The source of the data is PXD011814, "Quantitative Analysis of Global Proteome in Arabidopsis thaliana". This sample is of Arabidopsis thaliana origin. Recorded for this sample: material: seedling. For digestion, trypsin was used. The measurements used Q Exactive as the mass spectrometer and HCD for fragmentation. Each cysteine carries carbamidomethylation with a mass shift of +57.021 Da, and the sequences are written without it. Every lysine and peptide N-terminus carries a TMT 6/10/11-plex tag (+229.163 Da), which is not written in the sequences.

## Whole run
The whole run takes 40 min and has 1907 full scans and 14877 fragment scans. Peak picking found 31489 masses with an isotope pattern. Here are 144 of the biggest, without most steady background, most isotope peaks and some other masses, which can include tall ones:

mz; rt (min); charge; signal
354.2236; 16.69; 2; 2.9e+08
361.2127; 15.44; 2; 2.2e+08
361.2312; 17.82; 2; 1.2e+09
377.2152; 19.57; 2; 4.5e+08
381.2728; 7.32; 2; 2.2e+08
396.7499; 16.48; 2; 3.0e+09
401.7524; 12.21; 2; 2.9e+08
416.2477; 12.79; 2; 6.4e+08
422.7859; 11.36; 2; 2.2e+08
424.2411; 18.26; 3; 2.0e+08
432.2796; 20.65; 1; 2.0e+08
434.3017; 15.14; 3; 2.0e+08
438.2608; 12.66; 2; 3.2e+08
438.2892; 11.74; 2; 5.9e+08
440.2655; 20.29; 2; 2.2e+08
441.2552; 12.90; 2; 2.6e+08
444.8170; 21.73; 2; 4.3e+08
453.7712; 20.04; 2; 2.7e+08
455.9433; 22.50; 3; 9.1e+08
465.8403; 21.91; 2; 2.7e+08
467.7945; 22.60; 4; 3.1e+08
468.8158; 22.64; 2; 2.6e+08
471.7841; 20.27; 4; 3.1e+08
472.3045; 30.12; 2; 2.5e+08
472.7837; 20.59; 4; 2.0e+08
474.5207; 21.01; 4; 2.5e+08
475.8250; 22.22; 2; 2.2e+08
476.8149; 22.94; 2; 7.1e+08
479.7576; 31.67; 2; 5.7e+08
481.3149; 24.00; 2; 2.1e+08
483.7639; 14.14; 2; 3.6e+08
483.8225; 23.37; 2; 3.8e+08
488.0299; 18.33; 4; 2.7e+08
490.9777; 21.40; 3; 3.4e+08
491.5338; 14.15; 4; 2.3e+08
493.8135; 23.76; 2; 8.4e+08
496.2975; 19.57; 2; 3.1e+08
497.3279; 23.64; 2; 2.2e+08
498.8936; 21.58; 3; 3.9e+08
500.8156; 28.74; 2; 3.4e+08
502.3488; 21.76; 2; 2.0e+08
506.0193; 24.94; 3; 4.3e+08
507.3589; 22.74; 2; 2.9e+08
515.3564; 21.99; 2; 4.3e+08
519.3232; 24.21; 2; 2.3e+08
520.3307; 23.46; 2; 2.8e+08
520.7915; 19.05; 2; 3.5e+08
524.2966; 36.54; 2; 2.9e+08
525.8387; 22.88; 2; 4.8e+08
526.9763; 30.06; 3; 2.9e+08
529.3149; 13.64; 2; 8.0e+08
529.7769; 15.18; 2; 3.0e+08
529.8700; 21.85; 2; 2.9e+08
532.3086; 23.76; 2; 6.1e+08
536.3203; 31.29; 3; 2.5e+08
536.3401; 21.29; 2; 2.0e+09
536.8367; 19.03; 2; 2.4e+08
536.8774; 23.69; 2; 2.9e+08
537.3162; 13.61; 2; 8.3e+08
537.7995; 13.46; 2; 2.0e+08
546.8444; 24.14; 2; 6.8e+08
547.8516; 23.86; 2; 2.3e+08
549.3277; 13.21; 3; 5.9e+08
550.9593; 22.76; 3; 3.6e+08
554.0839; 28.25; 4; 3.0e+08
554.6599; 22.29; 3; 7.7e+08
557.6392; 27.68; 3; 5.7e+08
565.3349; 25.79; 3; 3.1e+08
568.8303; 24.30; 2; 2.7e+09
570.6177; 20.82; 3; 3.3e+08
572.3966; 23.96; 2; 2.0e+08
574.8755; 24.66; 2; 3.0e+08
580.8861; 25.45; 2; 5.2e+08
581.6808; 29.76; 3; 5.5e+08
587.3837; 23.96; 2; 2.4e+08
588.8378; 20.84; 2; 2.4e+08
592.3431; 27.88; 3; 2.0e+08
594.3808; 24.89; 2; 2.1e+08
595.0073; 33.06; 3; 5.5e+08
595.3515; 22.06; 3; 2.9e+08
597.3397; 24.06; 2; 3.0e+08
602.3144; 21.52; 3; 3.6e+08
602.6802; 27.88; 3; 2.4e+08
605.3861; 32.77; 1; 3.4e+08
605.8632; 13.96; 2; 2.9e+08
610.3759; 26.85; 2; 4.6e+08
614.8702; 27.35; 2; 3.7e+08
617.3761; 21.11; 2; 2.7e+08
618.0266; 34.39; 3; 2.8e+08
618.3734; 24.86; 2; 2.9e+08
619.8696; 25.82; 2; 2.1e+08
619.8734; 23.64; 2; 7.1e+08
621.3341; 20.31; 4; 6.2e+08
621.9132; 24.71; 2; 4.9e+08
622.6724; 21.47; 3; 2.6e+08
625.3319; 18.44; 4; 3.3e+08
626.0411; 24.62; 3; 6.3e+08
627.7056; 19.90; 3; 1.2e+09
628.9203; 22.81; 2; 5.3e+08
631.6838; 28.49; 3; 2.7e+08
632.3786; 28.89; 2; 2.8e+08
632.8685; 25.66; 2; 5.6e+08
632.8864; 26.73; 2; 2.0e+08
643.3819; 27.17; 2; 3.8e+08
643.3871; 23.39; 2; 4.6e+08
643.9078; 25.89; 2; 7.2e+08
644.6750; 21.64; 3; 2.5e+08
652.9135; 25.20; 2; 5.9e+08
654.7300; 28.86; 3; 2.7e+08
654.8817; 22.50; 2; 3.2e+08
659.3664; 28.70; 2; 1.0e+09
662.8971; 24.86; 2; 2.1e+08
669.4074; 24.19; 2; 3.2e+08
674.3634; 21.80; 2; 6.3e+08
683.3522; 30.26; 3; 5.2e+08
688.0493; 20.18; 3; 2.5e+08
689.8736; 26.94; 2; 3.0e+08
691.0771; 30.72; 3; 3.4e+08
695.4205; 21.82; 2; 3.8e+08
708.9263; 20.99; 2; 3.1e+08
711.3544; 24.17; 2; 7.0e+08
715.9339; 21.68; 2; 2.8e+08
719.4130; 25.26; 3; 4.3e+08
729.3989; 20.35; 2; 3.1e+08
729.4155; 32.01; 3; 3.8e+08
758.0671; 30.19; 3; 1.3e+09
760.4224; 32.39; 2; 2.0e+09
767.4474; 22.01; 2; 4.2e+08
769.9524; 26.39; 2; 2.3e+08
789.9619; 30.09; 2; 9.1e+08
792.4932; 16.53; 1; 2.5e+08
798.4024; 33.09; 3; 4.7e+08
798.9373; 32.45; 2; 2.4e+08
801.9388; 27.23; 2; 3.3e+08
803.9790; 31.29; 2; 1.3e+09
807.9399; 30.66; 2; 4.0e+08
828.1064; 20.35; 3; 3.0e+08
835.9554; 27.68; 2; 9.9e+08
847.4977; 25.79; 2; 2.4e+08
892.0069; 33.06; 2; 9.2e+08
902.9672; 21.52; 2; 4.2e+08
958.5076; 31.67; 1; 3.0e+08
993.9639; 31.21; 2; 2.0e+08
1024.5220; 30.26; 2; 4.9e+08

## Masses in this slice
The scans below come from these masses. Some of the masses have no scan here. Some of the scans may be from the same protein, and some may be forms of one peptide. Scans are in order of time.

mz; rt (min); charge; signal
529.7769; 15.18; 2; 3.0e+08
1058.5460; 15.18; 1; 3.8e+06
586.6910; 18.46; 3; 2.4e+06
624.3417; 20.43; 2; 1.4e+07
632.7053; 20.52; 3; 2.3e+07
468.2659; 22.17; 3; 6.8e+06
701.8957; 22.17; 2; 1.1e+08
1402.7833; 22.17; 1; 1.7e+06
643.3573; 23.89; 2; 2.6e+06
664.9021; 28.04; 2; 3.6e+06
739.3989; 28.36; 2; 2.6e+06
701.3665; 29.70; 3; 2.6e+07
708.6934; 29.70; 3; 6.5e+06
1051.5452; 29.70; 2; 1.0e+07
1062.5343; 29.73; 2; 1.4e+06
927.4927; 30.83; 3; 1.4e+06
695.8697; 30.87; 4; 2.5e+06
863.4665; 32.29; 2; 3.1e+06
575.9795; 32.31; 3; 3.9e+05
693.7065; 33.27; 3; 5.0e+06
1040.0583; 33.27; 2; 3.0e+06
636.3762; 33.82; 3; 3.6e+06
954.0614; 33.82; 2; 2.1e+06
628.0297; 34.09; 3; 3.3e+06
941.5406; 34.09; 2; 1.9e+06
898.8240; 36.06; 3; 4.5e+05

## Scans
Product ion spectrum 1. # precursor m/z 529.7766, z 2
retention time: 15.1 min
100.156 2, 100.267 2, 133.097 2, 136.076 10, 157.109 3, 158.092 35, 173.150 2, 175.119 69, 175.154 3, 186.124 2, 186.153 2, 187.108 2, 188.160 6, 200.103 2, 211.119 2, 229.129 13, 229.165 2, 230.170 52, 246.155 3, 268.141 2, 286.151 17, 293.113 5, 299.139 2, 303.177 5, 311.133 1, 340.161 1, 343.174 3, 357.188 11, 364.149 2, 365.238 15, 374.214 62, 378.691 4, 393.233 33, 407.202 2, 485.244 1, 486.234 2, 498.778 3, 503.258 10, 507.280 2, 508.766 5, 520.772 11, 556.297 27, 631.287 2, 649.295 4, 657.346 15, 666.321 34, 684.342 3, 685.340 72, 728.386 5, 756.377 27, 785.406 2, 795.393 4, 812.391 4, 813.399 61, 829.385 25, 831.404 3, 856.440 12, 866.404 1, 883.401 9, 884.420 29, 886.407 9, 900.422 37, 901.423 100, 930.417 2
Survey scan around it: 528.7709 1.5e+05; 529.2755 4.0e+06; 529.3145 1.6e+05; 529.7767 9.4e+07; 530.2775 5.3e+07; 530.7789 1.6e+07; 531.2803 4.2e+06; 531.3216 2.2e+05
Rank 1: YYEAGAR
Est. probability: 99%
Protein: Fructose-bisphosphate aldolase 6, cytosolic (FBA6, Q9SJQ9) (or a close relative)
Assignments: 136.076 = Imm-Y | 157.109 = y1-H2O+ | 158.092 = y1-NH3+ | 175.119 = y1+ | 200.103 = int(AGA) | 229.129 = y2-NH3+ | 230.170 = intact tag | 246.155 = y2+ | 286.151 = y3-NH3+ | 293.113 = int(YE) | 303.177 = y3+ | 357.188 = y4-NH3+ | 364.149 = int(YEA) | 365.238 = a1+ | 374.214 = y4+ | 393.233 = b1+ | 485.244 = y5-H2O+ | 486.234 = y5-NH3+ | 503.258 = y5+ | 520.772 = prec-H2O++ | 556.297 = b2+ | 649.295 = y6-NH3+ | 657.346 = a3+ | 666.321 = y6+ | 685.340 = b3+ | 728.386 = a4+ | 756.377 = b4+ | 785.406 = a5+ | 795.393 = b5-H2O+ | 813.399 = b5+

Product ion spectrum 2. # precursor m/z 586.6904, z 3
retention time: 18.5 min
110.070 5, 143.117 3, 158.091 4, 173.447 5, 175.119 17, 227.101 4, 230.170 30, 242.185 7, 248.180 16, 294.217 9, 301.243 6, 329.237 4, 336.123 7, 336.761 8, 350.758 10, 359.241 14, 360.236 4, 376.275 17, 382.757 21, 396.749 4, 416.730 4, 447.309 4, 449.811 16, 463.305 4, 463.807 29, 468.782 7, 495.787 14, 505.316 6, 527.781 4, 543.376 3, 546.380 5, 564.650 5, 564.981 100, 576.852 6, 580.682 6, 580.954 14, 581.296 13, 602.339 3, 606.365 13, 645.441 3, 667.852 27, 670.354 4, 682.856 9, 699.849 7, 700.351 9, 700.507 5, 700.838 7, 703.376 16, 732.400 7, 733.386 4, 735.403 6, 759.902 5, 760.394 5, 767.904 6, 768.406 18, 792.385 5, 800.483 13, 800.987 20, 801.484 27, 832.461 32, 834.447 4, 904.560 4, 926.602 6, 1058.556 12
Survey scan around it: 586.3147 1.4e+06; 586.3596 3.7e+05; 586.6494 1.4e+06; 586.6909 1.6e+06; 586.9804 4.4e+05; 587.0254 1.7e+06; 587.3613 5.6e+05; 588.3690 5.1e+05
Rank 1: KLPEPETEK
Est. probability: 99%
Protein: hypothetical protein (AT9943_LOCUS19289, A0A7G2FEZ6)
Assignments: 230.170 = intact tag | 294.217 = b1++ | 350.758 = b2++ | 376.275 = y1+ | 416.730 = y5++ | 463.807 = b4++ | 505.316 = y2+ | 576.852 = b6++ | 580.682 = prec-H2O+++ | 606.365 = y3+ | 700.507 = b2+ | 735.403 = y4+ | 832.461 = y5+ | 926.602 = b4+ | 1058.556 = y7+

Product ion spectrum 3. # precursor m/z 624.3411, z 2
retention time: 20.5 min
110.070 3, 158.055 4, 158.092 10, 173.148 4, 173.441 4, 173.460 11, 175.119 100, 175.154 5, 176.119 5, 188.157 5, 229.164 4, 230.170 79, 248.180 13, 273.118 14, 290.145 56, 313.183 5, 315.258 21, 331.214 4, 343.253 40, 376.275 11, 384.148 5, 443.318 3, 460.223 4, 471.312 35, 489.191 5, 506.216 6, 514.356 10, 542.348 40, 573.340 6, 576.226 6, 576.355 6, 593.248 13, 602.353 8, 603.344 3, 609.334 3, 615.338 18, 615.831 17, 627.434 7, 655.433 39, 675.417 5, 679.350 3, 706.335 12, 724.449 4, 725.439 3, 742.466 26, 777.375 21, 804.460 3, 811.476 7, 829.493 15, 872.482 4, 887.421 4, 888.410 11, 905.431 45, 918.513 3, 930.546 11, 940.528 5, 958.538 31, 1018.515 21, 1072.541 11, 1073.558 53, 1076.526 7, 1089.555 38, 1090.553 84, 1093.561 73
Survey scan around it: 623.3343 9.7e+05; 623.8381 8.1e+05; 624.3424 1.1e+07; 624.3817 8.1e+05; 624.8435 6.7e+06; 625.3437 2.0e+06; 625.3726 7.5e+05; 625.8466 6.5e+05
Rank 1: LQALSSEDR
Est. probability: 99%
Protein: Delta-1-pyrroline-5-carboxylate synthase A (P5CSA, P54887) (or a close relative)
Assignments: 158.092 = y1-NH3+ | 175.119 = y1+ | 230.170 = intact tag | 273.118 = y2-NH3+ | 290.145 = y2+ | 315.258 = a1+ | 343.253 = b1+ | 443.318 = a2+ | 471.312 = b2+ | 489.191 = y4-NH3+ | 506.216 = y4+ | 514.356 = a3+ | 542.348 = b3+ | 576.226 = y5-NH3+ | 593.248 = y5+ | 615.338 = prec-H2O++ | 615.831 = prec-NH3++ | 627.434 = a4+ | 655.433 = b4+ | 706.335 = y6+ | 724.449 = b5-H2O+ | 725.439 = b5-NH3+ | 742.466 = b5+ | 777.375 = y7+ | 829.493 = b6+ | 887.421 = y8-H2O+ | 888.410 = y8-NH3+ | 905.431 = y8+ | 930.546 = a7+ | 940.528 = b7-H2O+ | 958.538 = b7+ | 1073.558 = b8+

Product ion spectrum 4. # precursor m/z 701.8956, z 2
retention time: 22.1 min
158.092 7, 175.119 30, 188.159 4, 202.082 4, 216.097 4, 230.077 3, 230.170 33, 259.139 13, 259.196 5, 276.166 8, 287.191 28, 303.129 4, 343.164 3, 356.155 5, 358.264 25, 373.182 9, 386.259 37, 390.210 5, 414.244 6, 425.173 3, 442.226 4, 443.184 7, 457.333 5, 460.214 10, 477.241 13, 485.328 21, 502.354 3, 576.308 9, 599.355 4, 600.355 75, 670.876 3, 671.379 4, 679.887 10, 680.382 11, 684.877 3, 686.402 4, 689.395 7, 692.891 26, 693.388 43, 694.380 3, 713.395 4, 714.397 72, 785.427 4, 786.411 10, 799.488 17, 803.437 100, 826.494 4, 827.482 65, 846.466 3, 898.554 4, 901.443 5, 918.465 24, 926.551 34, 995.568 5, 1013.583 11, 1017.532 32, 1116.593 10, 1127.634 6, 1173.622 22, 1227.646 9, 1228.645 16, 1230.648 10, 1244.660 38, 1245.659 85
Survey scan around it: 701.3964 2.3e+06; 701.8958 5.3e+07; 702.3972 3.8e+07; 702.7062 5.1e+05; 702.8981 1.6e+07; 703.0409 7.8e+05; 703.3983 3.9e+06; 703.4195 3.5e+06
Rank 1: GVVDNLVSNTR
Est. probability: 99%
Protein: Membrane-associated protein VIPP1, chloroplastic (VIPP1, O80796)
Assignments: 158.092 = y1-NH3+ | 175.119 = y1+ | 202.082 = int(SN) | 216.097 = int(NT) | 230.077 = int(DN) | 230.170 = intact tag | 259.139 = y2-NH3+ | 259.196 = a1+ | 276.166 = y2+ | 287.191 = b1+ | 303.129 = int(SNT) | 343.164 = int(DNL) | 358.264 = a2+ | 373.182 = y3-NH3+ | 386.259 = b2+ | 390.210 = y3+ | 442.226 = int(VDNL) | 457.333 = a3+ | 460.214 = y4-NH3+ | 477.241 = y4+ | 485.328 = b3+ | 576.308 = y5+ | 600.355 = b4+ | 671.379 = y6-H2O+ | 686.402 = a5+ | 689.395 = y6+ | 692.891 = prec-H2O++ | 693.388 = prec-NH3++ | 714.397 = b5+ | 785.427 = y7-H2O+ | 786.411 = y7-NH3+ | 799.488 = a6+ | 803.437 = y7+ | 827.482 = b6+ | 898.554 = a7+ | 901.443 = y8-NH3+ | 918.465 = y8+ | 926.551 = b7+ | 995.568 = b8-H2O+ | 1013.583 = b8+ | 1017.532 = y9+ | 1116.593 = y10+ | 1127.634 = b9+

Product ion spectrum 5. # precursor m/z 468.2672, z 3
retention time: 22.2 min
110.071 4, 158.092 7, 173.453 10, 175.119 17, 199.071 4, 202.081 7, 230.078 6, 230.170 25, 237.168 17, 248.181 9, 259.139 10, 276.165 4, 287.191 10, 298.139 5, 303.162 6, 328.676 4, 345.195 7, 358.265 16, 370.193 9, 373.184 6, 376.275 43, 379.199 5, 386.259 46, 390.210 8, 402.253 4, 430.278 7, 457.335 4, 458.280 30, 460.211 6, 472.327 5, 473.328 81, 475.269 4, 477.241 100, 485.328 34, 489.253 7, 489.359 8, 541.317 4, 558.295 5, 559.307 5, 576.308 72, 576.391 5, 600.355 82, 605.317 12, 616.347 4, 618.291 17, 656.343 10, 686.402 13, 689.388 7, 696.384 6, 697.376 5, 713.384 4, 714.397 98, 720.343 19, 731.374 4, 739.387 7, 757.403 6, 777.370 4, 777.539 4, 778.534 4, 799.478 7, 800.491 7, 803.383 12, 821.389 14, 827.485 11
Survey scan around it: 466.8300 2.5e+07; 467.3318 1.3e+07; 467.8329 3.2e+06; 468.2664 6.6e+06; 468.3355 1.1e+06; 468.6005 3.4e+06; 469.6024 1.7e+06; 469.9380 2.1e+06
Same neutral mass as scan 4, at another charge and at about the same time. Shared peaks include that scan's b5+, b6+, y1+, y2+, y3+, y4+, y5+ and y6+.
Rank 1: GVVDNLVSNTR
Est. probability: 99%
Protein: Membrane-associated protein VIPP1, chloroplastic (VIPP1, O80796)
Assignments: 158.092 = y1-NH3+ | 175.119 = y1+ | 202.081 = int(SN) | 230.078 = int(DN) | 230.170 = intact tag | 259.139 = y2-NH3+ | 276.165 = y2+ | 287.191 = b1+ | 358.265 = a2+ | 373.184 = y3-NH3+ | 386.259 = b2+ | 390.210 = y3+ | 457.335 = a3+ | 460.211 = y4-NH3+ | 477.241 = y4+ | 485.328 = b3+ | 558.295 = y5-H2O+ | 576.308 = y5+ | 600.355 = b4+ | 686.402 = a5+ | 689.388 = y6+ | 696.384 = b5-H2O+ | 697.376 = b5-NH3+ | 714.397 = b5+ | 827.485 = b6+

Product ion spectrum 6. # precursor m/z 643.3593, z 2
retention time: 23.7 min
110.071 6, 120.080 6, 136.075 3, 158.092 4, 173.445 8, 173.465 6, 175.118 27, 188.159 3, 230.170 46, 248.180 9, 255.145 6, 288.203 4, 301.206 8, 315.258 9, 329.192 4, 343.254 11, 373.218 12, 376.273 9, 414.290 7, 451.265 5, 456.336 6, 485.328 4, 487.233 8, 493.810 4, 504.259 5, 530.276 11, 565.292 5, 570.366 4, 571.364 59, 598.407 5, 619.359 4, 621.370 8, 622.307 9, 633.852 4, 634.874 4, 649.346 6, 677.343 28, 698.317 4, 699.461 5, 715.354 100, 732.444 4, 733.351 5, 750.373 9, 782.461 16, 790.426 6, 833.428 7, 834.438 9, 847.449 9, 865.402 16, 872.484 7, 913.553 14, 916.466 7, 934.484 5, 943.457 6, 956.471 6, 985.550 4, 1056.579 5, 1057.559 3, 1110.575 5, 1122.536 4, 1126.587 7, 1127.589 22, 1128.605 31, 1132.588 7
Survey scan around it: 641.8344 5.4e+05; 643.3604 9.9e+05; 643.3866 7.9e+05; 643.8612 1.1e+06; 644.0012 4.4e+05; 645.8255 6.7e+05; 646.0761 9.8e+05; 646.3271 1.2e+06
Rank 1: ILDPNPMTR
Est. probability: 95%
Protein: CBL-interacting serine/threonine-protein kinase 3 (CIPK3, Q2V452) (or a close relative)
Assignments: 158.092 = y1-NH3+ | 175.118 = y1+ | 230.170 = intact tag | 315.258 = a1+ | 343.254 = b1+ | 456.336 = b2+ | 487.233 = y4-NH3+ | 504.259 = y4+ | 571.364 = b3+ | 715.354 = y6+ | 782.461 = b5+ | 943.457 = y8+
Likely interfering peptide: AIALTVDTPR, charge 2, m/z 643.39; its peaks: 373.218 = y3+ | 414.290 = b2+ | 485.328 = b3+ | 699.461 = b5+ | 872.484 = y8+ | 913.553 = b7+

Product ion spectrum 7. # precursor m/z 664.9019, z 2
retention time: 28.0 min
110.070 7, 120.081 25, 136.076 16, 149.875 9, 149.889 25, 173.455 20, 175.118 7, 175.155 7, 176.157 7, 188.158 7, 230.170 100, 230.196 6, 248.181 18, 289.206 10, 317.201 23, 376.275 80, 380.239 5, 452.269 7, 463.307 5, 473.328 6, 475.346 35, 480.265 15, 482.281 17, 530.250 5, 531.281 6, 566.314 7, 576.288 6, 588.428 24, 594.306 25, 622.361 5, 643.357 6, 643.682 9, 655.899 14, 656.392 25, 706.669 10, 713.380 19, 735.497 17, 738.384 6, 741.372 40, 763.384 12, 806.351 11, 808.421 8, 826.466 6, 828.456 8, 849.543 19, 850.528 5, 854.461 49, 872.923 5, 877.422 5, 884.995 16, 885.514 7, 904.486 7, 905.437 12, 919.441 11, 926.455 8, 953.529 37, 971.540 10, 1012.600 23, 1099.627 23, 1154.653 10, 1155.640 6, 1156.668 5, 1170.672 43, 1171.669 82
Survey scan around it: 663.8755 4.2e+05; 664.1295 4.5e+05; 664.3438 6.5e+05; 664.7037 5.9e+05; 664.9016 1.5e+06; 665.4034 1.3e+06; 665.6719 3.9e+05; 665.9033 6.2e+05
Rank 1: SYNFLVK
Est. probability: 99%
Protein: Monogalactosyldiacylglycerol synthase 1, chloroplastic (MGD1, O81770)
Assignments: 120.081 = Imm-F | 136.076 = Imm-Y | 230.170 = intact tag | 289.206 = a1+ | 317.201 = b1+ | 376.275 = y1+ | 452.269 = a2+ | 475.346 = y2+ | 480.265 = b2+ | 566.314 = a3+ | 588.428 = y3+ | 594.306 = b3+ | 655.899 = prec-H2O++ | 656.392 = prec-NH3++ | 713.380 = a4+ | 735.497 = y4+ | 741.372 = b4+ | 826.466 = a5+ | 849.543 = y5+ | 854.461 = b5+ | 953.529 = b6+ | 1012.600 = y6+

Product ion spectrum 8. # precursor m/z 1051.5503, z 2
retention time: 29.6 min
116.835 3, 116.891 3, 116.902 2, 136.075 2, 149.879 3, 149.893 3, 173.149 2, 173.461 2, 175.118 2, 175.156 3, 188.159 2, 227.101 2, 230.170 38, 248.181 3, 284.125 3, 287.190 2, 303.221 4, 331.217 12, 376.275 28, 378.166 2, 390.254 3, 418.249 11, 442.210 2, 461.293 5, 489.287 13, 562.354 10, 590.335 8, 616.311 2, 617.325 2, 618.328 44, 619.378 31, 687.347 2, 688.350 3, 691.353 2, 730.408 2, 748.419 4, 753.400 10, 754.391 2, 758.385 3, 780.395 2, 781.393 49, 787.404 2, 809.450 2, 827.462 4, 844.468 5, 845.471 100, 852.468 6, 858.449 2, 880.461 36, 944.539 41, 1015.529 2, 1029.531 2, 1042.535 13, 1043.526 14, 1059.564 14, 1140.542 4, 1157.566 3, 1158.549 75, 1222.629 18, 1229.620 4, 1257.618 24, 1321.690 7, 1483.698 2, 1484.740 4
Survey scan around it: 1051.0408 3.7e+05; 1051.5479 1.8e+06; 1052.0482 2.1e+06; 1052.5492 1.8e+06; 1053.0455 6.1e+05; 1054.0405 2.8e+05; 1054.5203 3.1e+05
Rank 1: TSAEYVYDVPEGWK
Est. probability: 99%
Protein: Thylakoid lumenal 19 kDa protein, chloroplastic (At3g63540, P82658)
Assignments: 136.075 = Imm-Y | 227.101 = int(PE) | 230.170 = intact tag | 284.125 = int(PEG) | 303.221 = a1+ | 331.217 = b1+ | 376.275 = y1+ | 378.166 = int(VYD) | 390.254 = a2+ | 418.249 = b2+ | 461.293 = a3+ | 489.287 = b3+ | 562.354 = y2+ | 590.335 = a4+ | 618.328 = b4+ | 619.378 = y3+ | 730.408 = y4-H2O+ | 748.419 = y4+ | 753.400 = a5+ | 781.393 = b5+ | 827.462 = y5-H2O+ | 845.471 = y5+ | 852.468 = a6+ | 880.461 = b6+ | 944.539 = y6+ | 1015.529 = a7+ | 1042.535 = prec-H2O++ | 1043.526 = b7+ | 1059.564 = y7+ | 1140.542 = b8-H2O+ | 1158.549 = b8+ | 1222.629 = y8+ | 1229.620 = a9+ | 1257.618 = b9+ | 1321.690 = y9+

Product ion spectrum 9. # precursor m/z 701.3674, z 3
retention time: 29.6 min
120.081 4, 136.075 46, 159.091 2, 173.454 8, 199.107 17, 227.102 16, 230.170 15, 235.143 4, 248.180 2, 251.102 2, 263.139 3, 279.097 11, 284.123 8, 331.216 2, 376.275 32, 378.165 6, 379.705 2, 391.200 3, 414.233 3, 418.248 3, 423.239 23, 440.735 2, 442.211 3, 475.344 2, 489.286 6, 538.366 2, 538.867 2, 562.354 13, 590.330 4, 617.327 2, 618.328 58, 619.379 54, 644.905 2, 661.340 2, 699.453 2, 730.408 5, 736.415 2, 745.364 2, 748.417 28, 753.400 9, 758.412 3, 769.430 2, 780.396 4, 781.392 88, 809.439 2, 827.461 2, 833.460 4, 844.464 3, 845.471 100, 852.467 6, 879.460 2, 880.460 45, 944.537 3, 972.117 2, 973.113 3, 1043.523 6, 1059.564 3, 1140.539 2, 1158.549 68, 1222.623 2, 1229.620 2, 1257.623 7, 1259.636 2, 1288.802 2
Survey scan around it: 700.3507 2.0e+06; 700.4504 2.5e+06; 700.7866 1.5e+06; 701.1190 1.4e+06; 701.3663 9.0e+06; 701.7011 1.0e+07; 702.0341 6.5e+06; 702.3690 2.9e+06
The same neutral mass as scan 8, at another charge and at about the same time. Shared peaks include that scan's y1+, y2+, y3+, y4+, y5+, y6+, y7+ and y8+.
Rank 1: TSAEYVYDVPEGWK
Est. probability: 99%
Protein: Thylakoid lumenal 19 kDa protein, chloroplastic (At3g63540, P82658)
Assignments: 136.075 = Imm-Y | 159.091 = Imm-W | 199.107 = int(PE-CO) | 227.102 = int(PE) | 230.170 = intact tag | 235.143 = int(YV-CO) | 251.102 = int(YD-CO) | 263.139 = int(YV) | 279.097 = int(YD) | 284.123 = int(PEG) | 331.216 = b1+ | 376.275 = y1+ | 378.165 = int(VYD) | 414.233 = y5-H2O++ | 418.248 = b2+ | 423.239 = y5++ | 489.286 = b3+ | 562.354 = y2+ | 590.330 = a4+ | 618.328 = b4+ | 619.379 = y3+ | 730.408 = y4-H2O+ | 748.417 = y4+ | 753.400 = a5+ | 781.392 = b5+ | 827.461 = y5-H2O+ | 845.471 = y5+ | 852.467 = a6+ | 880.460 = b6+ | 944.537 = y6+ | 1043.523 = b7+ | 1059.564 = y7+ | 1140.539 = b8-H2O+ | 1158.549 = b8+ | 1222.623 = y8+ | 1229.620 = a9+ | 1257.623 = b9+

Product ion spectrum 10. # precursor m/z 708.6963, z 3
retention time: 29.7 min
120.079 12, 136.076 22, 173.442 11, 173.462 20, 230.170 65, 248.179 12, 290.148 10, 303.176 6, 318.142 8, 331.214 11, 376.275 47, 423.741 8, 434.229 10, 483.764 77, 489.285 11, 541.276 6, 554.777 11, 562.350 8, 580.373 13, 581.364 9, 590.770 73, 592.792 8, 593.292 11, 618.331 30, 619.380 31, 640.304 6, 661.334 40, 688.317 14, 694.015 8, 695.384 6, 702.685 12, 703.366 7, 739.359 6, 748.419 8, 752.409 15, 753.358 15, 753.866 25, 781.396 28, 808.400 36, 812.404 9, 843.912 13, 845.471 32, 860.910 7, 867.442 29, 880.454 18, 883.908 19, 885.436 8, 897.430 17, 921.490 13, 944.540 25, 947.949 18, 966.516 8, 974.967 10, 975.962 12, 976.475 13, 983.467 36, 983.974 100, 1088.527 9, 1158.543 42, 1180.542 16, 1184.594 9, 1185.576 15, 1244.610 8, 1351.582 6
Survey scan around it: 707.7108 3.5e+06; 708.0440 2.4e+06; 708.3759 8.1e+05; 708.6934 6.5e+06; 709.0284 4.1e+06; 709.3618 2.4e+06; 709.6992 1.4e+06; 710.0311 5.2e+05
Rank 1: no confident match

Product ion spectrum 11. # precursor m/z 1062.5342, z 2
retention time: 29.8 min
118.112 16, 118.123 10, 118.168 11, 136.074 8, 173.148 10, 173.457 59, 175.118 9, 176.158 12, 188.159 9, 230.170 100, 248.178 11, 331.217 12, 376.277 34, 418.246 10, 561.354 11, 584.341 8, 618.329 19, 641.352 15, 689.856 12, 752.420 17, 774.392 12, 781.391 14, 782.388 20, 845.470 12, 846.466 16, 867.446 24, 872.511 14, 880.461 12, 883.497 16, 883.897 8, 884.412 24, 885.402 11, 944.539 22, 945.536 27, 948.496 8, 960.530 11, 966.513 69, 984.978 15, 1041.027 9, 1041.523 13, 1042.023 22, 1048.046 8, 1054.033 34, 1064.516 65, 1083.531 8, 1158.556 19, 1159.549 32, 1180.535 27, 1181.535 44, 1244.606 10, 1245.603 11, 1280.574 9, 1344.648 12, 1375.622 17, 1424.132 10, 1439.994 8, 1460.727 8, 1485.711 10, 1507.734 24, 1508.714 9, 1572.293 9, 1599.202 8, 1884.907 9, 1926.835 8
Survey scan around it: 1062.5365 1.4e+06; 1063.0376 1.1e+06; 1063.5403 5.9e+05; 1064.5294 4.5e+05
Rank 1: no peptide assigned

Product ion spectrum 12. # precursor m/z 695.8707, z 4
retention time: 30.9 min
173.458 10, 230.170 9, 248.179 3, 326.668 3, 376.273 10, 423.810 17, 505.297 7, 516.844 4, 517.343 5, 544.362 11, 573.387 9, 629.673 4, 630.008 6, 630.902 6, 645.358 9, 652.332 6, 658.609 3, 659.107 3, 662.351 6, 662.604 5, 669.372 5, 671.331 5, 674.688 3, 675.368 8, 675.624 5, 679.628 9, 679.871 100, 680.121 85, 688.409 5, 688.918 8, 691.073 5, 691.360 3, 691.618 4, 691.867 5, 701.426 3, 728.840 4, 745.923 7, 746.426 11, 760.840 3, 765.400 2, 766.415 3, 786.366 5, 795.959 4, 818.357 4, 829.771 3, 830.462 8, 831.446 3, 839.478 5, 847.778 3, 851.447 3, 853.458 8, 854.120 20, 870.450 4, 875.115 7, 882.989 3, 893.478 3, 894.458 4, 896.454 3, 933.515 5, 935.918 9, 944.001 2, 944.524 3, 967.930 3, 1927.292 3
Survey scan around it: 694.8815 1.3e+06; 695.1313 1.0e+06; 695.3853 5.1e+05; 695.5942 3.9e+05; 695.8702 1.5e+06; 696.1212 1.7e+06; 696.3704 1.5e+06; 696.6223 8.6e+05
Rank 1: FQM(+15.99)LETSSVDDDLADLKK with a sodium ion in place of a proton (+21.982 Da) (unlocalised)
Est. probability: 90%
Protein: Membrane-associated protein VIPP1, chloroplastic (VIPP1, O80796)
Assignments: 230.170 = intact tag | 376.273 = y1+ | 423.810 = y3++ | 505.297 = b2+ | 516.844 = y5++ | 517.343 = y5++ isotope | 573.387 = y6++ | 629.673 = y13+++ | 630.008 = y13+++ isotope | 630.902 = y7++ | 652.332 = b3+ | 679.871 = prec-CH4SO++++ | 680.121 = prec-CH4SO++++ isotope | 688.409 = y8++ | 691.360 = prec-H2O++++ | 691.618 = prec-NH3++++ | 691.867 = prec-NH3++++ isotope | 830.462 = b5-CH4SO+ | 893.478 = y12++ | 894.458 = b5+ | 944.001 = y13++

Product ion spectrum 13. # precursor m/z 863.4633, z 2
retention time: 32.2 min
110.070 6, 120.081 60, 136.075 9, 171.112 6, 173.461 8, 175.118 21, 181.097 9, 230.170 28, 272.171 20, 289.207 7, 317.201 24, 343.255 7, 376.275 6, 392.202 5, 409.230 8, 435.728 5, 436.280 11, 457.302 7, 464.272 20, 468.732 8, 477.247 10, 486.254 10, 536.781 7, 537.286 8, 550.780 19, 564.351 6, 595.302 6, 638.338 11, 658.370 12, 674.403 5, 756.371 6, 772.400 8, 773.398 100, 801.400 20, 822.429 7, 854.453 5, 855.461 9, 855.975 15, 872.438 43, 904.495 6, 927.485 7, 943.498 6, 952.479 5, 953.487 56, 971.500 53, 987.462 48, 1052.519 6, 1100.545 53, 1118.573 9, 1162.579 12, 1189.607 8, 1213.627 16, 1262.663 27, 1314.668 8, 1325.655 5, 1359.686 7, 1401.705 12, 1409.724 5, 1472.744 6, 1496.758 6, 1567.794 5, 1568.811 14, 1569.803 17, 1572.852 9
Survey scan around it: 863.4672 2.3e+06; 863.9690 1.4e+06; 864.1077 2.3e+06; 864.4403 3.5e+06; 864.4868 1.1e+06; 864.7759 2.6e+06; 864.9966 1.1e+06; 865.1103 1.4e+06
Rank 1: SFPLTEEEYILR
Est. probability: 99%
Protein: Uncharacterized protein (Q9LT18)
Assignments: 120.081 = Imm-F | 136.075 = Imm-Y | 175.118 = y1+ | 230.170 = intact tag | 289.207 = a1+ | 317.201 = b1+ | 436.280 = a2+ | 464.272 = b2+ | 564.351 = y4+ | 674.403 = b4+ | 822.429 = y6+ | 854.453 = prec-H2O++ | 904.495 = b6+ | 1052.519 = y8+ | 1162.579 = b8+ | 1262.663 = y10+ | 1325.655 = b9+ | 1409.724 = y11+
Likely interfering peptide: INSNDPTFASTILDAYTQHPR, charge 3, m/z 864.11; its peaks: 272.171 = y2+ | 409.230 = y3+ | 537.286 = y4+ | 638.338 = y5+ | 658.370 = b4+ | 773.398 = b5+ | 801.400 = y6+ | 872.438 = y7+ | 971.500 = b7+ | 987.462 = y8+ | 1100.545 = y9+ | 1189.607 = b9+ | 1213.627 = y10+ | 1314.668 = y11+ | 1401.705 = y12+ | 1472.744 = y13+

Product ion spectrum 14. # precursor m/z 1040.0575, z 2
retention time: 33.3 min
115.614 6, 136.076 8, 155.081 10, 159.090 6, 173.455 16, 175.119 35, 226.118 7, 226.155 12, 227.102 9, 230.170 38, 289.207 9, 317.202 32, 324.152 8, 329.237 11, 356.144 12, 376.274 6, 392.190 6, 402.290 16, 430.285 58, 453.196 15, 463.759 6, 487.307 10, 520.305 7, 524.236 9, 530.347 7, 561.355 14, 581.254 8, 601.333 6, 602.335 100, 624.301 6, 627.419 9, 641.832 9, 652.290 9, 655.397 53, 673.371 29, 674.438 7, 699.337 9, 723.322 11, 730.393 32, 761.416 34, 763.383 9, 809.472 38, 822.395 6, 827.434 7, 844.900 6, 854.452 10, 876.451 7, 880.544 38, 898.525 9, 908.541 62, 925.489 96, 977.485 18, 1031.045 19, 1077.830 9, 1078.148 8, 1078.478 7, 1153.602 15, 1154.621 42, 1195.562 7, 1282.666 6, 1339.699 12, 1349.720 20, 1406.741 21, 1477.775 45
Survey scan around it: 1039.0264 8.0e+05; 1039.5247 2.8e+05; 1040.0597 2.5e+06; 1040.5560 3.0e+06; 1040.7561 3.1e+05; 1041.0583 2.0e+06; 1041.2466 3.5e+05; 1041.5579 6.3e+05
Rank 1: SIGDAGPVIDAGGIFAYAR
Est. probability: 99%
Protein: 3-isopropylmalate dehydratase small subunit 2 (SSU2, Q9ZW84)
Assignments: 136.076 = Imm-Y | 155.081 = int(GP) | 175.119 = y1+ | 226.118 = int(AGP) | 230.170 = intact tag | 289.207 = a1+ | 317.202 = b1+ | 392.190 = y3-NH3+ | 402.290 = a2+ | 430.285 = b2+ | 487.307 = b3+ | 602.335 = b4+ | 673.371 = b5+ | 730.393 = b6+ | 854.452 = y8+ | 925.489 = y9+ | 1031.045 = prec-H2O++ | 1153.602 = y11+ | 1154.621 = b10+ | 1339.699 = b13+ | 1349.720 = y13+ | 1406.741 = y14+ | 1477.775 = y15+

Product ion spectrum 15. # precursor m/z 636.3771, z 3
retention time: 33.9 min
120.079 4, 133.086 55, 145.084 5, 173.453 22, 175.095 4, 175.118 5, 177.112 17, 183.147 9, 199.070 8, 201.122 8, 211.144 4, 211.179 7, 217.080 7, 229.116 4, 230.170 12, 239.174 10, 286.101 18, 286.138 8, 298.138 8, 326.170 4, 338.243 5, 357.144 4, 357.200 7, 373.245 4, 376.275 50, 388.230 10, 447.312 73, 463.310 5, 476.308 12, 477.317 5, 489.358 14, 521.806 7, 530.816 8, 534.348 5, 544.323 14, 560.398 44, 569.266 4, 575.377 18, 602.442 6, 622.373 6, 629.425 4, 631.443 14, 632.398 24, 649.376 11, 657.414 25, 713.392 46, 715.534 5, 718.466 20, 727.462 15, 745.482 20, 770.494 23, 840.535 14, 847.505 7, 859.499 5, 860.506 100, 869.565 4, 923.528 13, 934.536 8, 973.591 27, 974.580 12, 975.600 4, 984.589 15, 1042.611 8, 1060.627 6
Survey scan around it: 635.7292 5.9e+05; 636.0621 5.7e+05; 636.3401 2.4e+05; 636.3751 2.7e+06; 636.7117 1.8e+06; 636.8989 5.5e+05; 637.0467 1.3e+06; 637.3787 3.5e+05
Rank 1: FVVGLDISESALAK
Est. probability: 99%
Protein: Thiocyanate methyltransferase 1 (HOL1, Q0WP12)
Assignments: 120.079 = Imm-F | 199.070 = int(SE-H2O) | 201.122 = int(IS) | 217.080 = int(SE) | 229.116 = int(LD) | 230.170 = intact tag | 286.138 = int(GLD) | 376.275 = y1+ | 447.312 = y2+ | 476.308 = b2+ | 560.398 = y3+ | 575.377 = b3+ | 632.398 = b4+ | 718.466 = y5+ | 727.462 = b5-H2O+ | 745.482 = b5+ | 847.505 = y6+ | 860.506 = b6+ | 934.536 = y7+ | 973.591 = b7+ | 1042.611 = b8-H2O+ | 1060.627 = b8+

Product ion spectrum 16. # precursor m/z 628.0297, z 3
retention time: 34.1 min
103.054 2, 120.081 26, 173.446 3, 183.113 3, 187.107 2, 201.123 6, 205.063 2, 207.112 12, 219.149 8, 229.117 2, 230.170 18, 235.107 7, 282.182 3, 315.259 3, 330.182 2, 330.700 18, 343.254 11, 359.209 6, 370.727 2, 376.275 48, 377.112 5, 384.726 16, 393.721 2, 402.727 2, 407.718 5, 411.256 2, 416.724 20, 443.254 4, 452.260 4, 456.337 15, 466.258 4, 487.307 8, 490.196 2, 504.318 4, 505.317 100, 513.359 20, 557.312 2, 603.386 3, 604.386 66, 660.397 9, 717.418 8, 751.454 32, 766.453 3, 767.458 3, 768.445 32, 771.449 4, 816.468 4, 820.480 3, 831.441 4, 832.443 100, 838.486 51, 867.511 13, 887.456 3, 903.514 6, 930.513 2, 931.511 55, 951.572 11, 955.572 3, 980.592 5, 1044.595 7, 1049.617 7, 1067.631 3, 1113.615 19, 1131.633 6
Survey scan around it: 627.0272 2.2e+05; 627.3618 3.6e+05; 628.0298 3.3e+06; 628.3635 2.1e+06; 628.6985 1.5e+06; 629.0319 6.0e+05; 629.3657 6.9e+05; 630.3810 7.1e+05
Rank 1: ILGM(+15.99)GDVLSFVEK
Est. probability: 99%
Protein: Signal recognition particle subunit SRP54, chloroplastic (FFC, P37107)
Assignments: 120.081 = Imm-F | 183.113 = int(LS-H2O) | 201.123 = int(LS) | 205.063 = int(GM(+15.99)) | 207.112 = int(SF-CO) | 229.117 = int(VE) | 230.170 = intact tag | 235.107 = int(SF) | 315.259 = a1+ | 343.254 = b1+ | 376.275 = y1+ | 377.112 = int(GM(+15.99)GD) | 456.337 = b2+ | 487.307 = y2-H2O+ | 505.317 = y2+ | 513.359 = b3+ | 604.386 = y3+ | 660.397 = b4+ | 717.418 = b5+ | 751.454 = y4+ | 768.445 = b6-CH4SO+ | 820.480 = y5-H2O+ | 832.443 = b6+ | 838.486 = y5+ | 867.511 = b7-CH4SO+ | 903.514 = a7+ | 931.511 = b7+ | 951.572 = y6+ | 980.592 = b8-CH4SO+ | 1044.595 = b8+ | 1067.631 = b9-CH4SO+ | 1113.615 = b9-H2O+ | 1131.633 = b9+

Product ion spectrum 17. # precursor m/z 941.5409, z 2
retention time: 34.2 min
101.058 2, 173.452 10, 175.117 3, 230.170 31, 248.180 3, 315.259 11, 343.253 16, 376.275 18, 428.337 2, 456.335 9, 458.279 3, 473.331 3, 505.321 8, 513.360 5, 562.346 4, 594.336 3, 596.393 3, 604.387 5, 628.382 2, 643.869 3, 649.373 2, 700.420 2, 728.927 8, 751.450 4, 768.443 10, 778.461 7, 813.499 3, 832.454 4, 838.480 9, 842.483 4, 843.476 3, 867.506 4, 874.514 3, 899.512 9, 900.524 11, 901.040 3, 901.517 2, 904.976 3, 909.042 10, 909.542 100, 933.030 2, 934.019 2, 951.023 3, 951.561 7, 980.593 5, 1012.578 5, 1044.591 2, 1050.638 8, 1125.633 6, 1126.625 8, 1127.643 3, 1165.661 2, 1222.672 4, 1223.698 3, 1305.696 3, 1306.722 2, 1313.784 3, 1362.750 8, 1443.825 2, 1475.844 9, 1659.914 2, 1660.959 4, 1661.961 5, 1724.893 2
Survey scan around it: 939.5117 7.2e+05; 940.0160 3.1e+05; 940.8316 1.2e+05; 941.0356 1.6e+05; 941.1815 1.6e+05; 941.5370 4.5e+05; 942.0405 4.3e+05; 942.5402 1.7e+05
Same neutral mass as scan 16, at another charge and at about the same time. Shared peaks include that scan's b6+, b8+, y1+, y2+, y3+, y4+, y5+ and y6+.
Rank 1: ILGM(+15.99)GDVLSFVEK
Est. probability: 99%
Protein: Signal recognition particle subunit SRP54, chloroplastic (FFC, P37107)
Assignments: 230.170 = intact tag | 315.259 = a1+ | 343.253 = b1+ | 376.275 = y1+ | 428.337 = a2+ | 456.335 = b2+ | 505.321 = y2+ | 513.360 = b3+ | 596.393 = b4-CH4SO+ | 604.387 = y3+ | 751.450 = y4+ | 768.443 = b6-CH4SO+ | 832.454 = b6+ | 838.480 = y5+ | 867.506 = b7-CH4SO+ | 909.542 = prec-CH4SO++ | 933.030 = prec-NH3++ | 951.561 = y6+ | 980.593 = b8-CH4SO+ | 1044.591 = b8+ | 1050.638 = y7+ | 1165.661 = y8+ | 1222.672 = y9+

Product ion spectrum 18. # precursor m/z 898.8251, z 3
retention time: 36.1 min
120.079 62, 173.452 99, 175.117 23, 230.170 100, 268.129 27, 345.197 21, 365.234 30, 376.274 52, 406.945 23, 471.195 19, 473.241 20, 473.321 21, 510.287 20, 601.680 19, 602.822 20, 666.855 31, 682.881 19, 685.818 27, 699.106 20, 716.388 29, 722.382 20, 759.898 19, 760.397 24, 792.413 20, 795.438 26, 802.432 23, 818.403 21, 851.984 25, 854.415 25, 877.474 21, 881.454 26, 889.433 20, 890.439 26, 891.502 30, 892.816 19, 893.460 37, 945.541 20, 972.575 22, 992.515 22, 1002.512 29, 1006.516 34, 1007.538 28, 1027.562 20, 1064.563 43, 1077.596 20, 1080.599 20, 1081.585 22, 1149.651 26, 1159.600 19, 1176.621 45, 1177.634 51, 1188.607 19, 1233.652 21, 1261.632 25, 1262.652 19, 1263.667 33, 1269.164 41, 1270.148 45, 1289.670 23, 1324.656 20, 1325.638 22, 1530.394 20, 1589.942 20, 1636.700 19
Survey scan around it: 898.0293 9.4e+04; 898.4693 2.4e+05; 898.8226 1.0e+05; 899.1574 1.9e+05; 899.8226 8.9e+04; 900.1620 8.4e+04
Rank 1: DSGKTEQQVSALVAQIFQMR
Est. probability: 90%
Protein: Signal recognition particle subunit SRP54, chloroplastic (FFC, P37107)
Assignments: 120.079 = Imm-F | 175.117 = y1+ | 230.170 = intact tag | 345.197 = b1+ | 602.822 = b7++ | 666.855 = b8++ | 716.388 = b9++ | 759.898 = b10++ | 760.397 = b10++ isotope | 795.438 = b11++ | 851.984 = b12++ | 892.816 = prec-H2O+++ | 893.460 = y7+ | 992.515 = y8+ | 1159.600 = y10-NH3+ | 1176.621 = y10+ | 1177.634 = y10+ isotope | 1263.667 = y11+

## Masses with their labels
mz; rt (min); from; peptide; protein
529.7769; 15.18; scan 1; YYEAGAR; FBA6 (or a close relative)
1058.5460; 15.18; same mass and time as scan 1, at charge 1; YYEAGAR; FBA6 (or a close relative)
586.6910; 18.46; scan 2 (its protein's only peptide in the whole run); KLPEPETEK; hypothetical protein (A0A7G2FEZ6) (rests on one peptide)
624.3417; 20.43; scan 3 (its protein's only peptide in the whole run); LQALSSEDR; P5CSA (or a close relative) (rests on one peptide)
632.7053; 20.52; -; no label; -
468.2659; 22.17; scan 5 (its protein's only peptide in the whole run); GVVDNLVSNTR; VIPP1 (rests on one peptide)
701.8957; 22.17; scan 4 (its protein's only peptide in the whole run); GVVDNLVSNTR; VIPP1 (rests on one peptide)
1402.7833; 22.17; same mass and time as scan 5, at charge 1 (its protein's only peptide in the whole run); GVVDNLVSNTR; VIPP1 (rests on one peptide)
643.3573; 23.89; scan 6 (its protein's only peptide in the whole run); ILDPNPMTR; CIPK3 (or a close relative) (rests on one peptide)
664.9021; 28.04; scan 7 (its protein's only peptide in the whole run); SYNFLVK; MGD1 (rests on one peptide)
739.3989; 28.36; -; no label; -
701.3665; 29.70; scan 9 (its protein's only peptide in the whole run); TSAEYVYDVPEGWK; At3g63540 (rests on one peptide)
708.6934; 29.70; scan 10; no label; -
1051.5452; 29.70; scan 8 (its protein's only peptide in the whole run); TSAEYVYDVPEGWK; At3g63540 (rests on one peptide)
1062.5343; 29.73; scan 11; no label; -
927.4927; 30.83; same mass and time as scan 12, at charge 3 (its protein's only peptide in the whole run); FQM(+15.99)LETSSVDDDLADLKK + a sodium ion in place of a proton (+21.982 Da) (site open); VIPP1 (rests on one peptide)
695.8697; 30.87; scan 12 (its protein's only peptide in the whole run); FQM(+15.99)LETSSVDDDLADLKK with a sodium ion in place of a proton (+21.982 Da); the site is not settled; VIPP1 (rests on one peptide)
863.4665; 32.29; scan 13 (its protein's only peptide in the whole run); SFPLTEEEYILR; Uncharacterized protein (Q9LT18) (rests on one peptide)
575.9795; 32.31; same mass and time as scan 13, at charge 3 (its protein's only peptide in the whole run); SFPLTEEEYILR; Uncharacterized protein (Q9LT18) (rests on one peptide)
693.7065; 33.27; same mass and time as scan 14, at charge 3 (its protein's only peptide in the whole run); SIGDAGPVIDAGGIFAYAR; SSU2 (rests on one peptide)
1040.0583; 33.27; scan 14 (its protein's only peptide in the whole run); SIGDAGPVIDAGGIFAYAR; SSU2 (rests on one peptide)
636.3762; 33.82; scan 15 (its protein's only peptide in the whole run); FVVGLDISESALAK; HOL1 (rests on one peptide)
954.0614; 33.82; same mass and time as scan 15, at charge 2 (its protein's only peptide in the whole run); FVVGLDISESALAK; HOL1 (rests on one peptide)
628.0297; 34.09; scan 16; ILGM(+15.99)GDVLSFVEK; FFC
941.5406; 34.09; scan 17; ILGM(+15.99)GDVLSFVEK; FFC
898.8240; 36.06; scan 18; DSGKTEQQVSALVAQIFQMR; FFC

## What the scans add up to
- Scans 4, 5 and 12: 2 peptides of Membrane-associated protein VIPP1, chloroplastic (VIPP1, O80796). These scans cover residues 184-194 and 268-285 of its 330 residues.
- Scans 16, 17 and 18: 2 peptides of Signal recognition particle subunit SRP54, chloroplastic (FFC, P37107). These scans cover residues 369-381 and 480-499 of its 564 residues.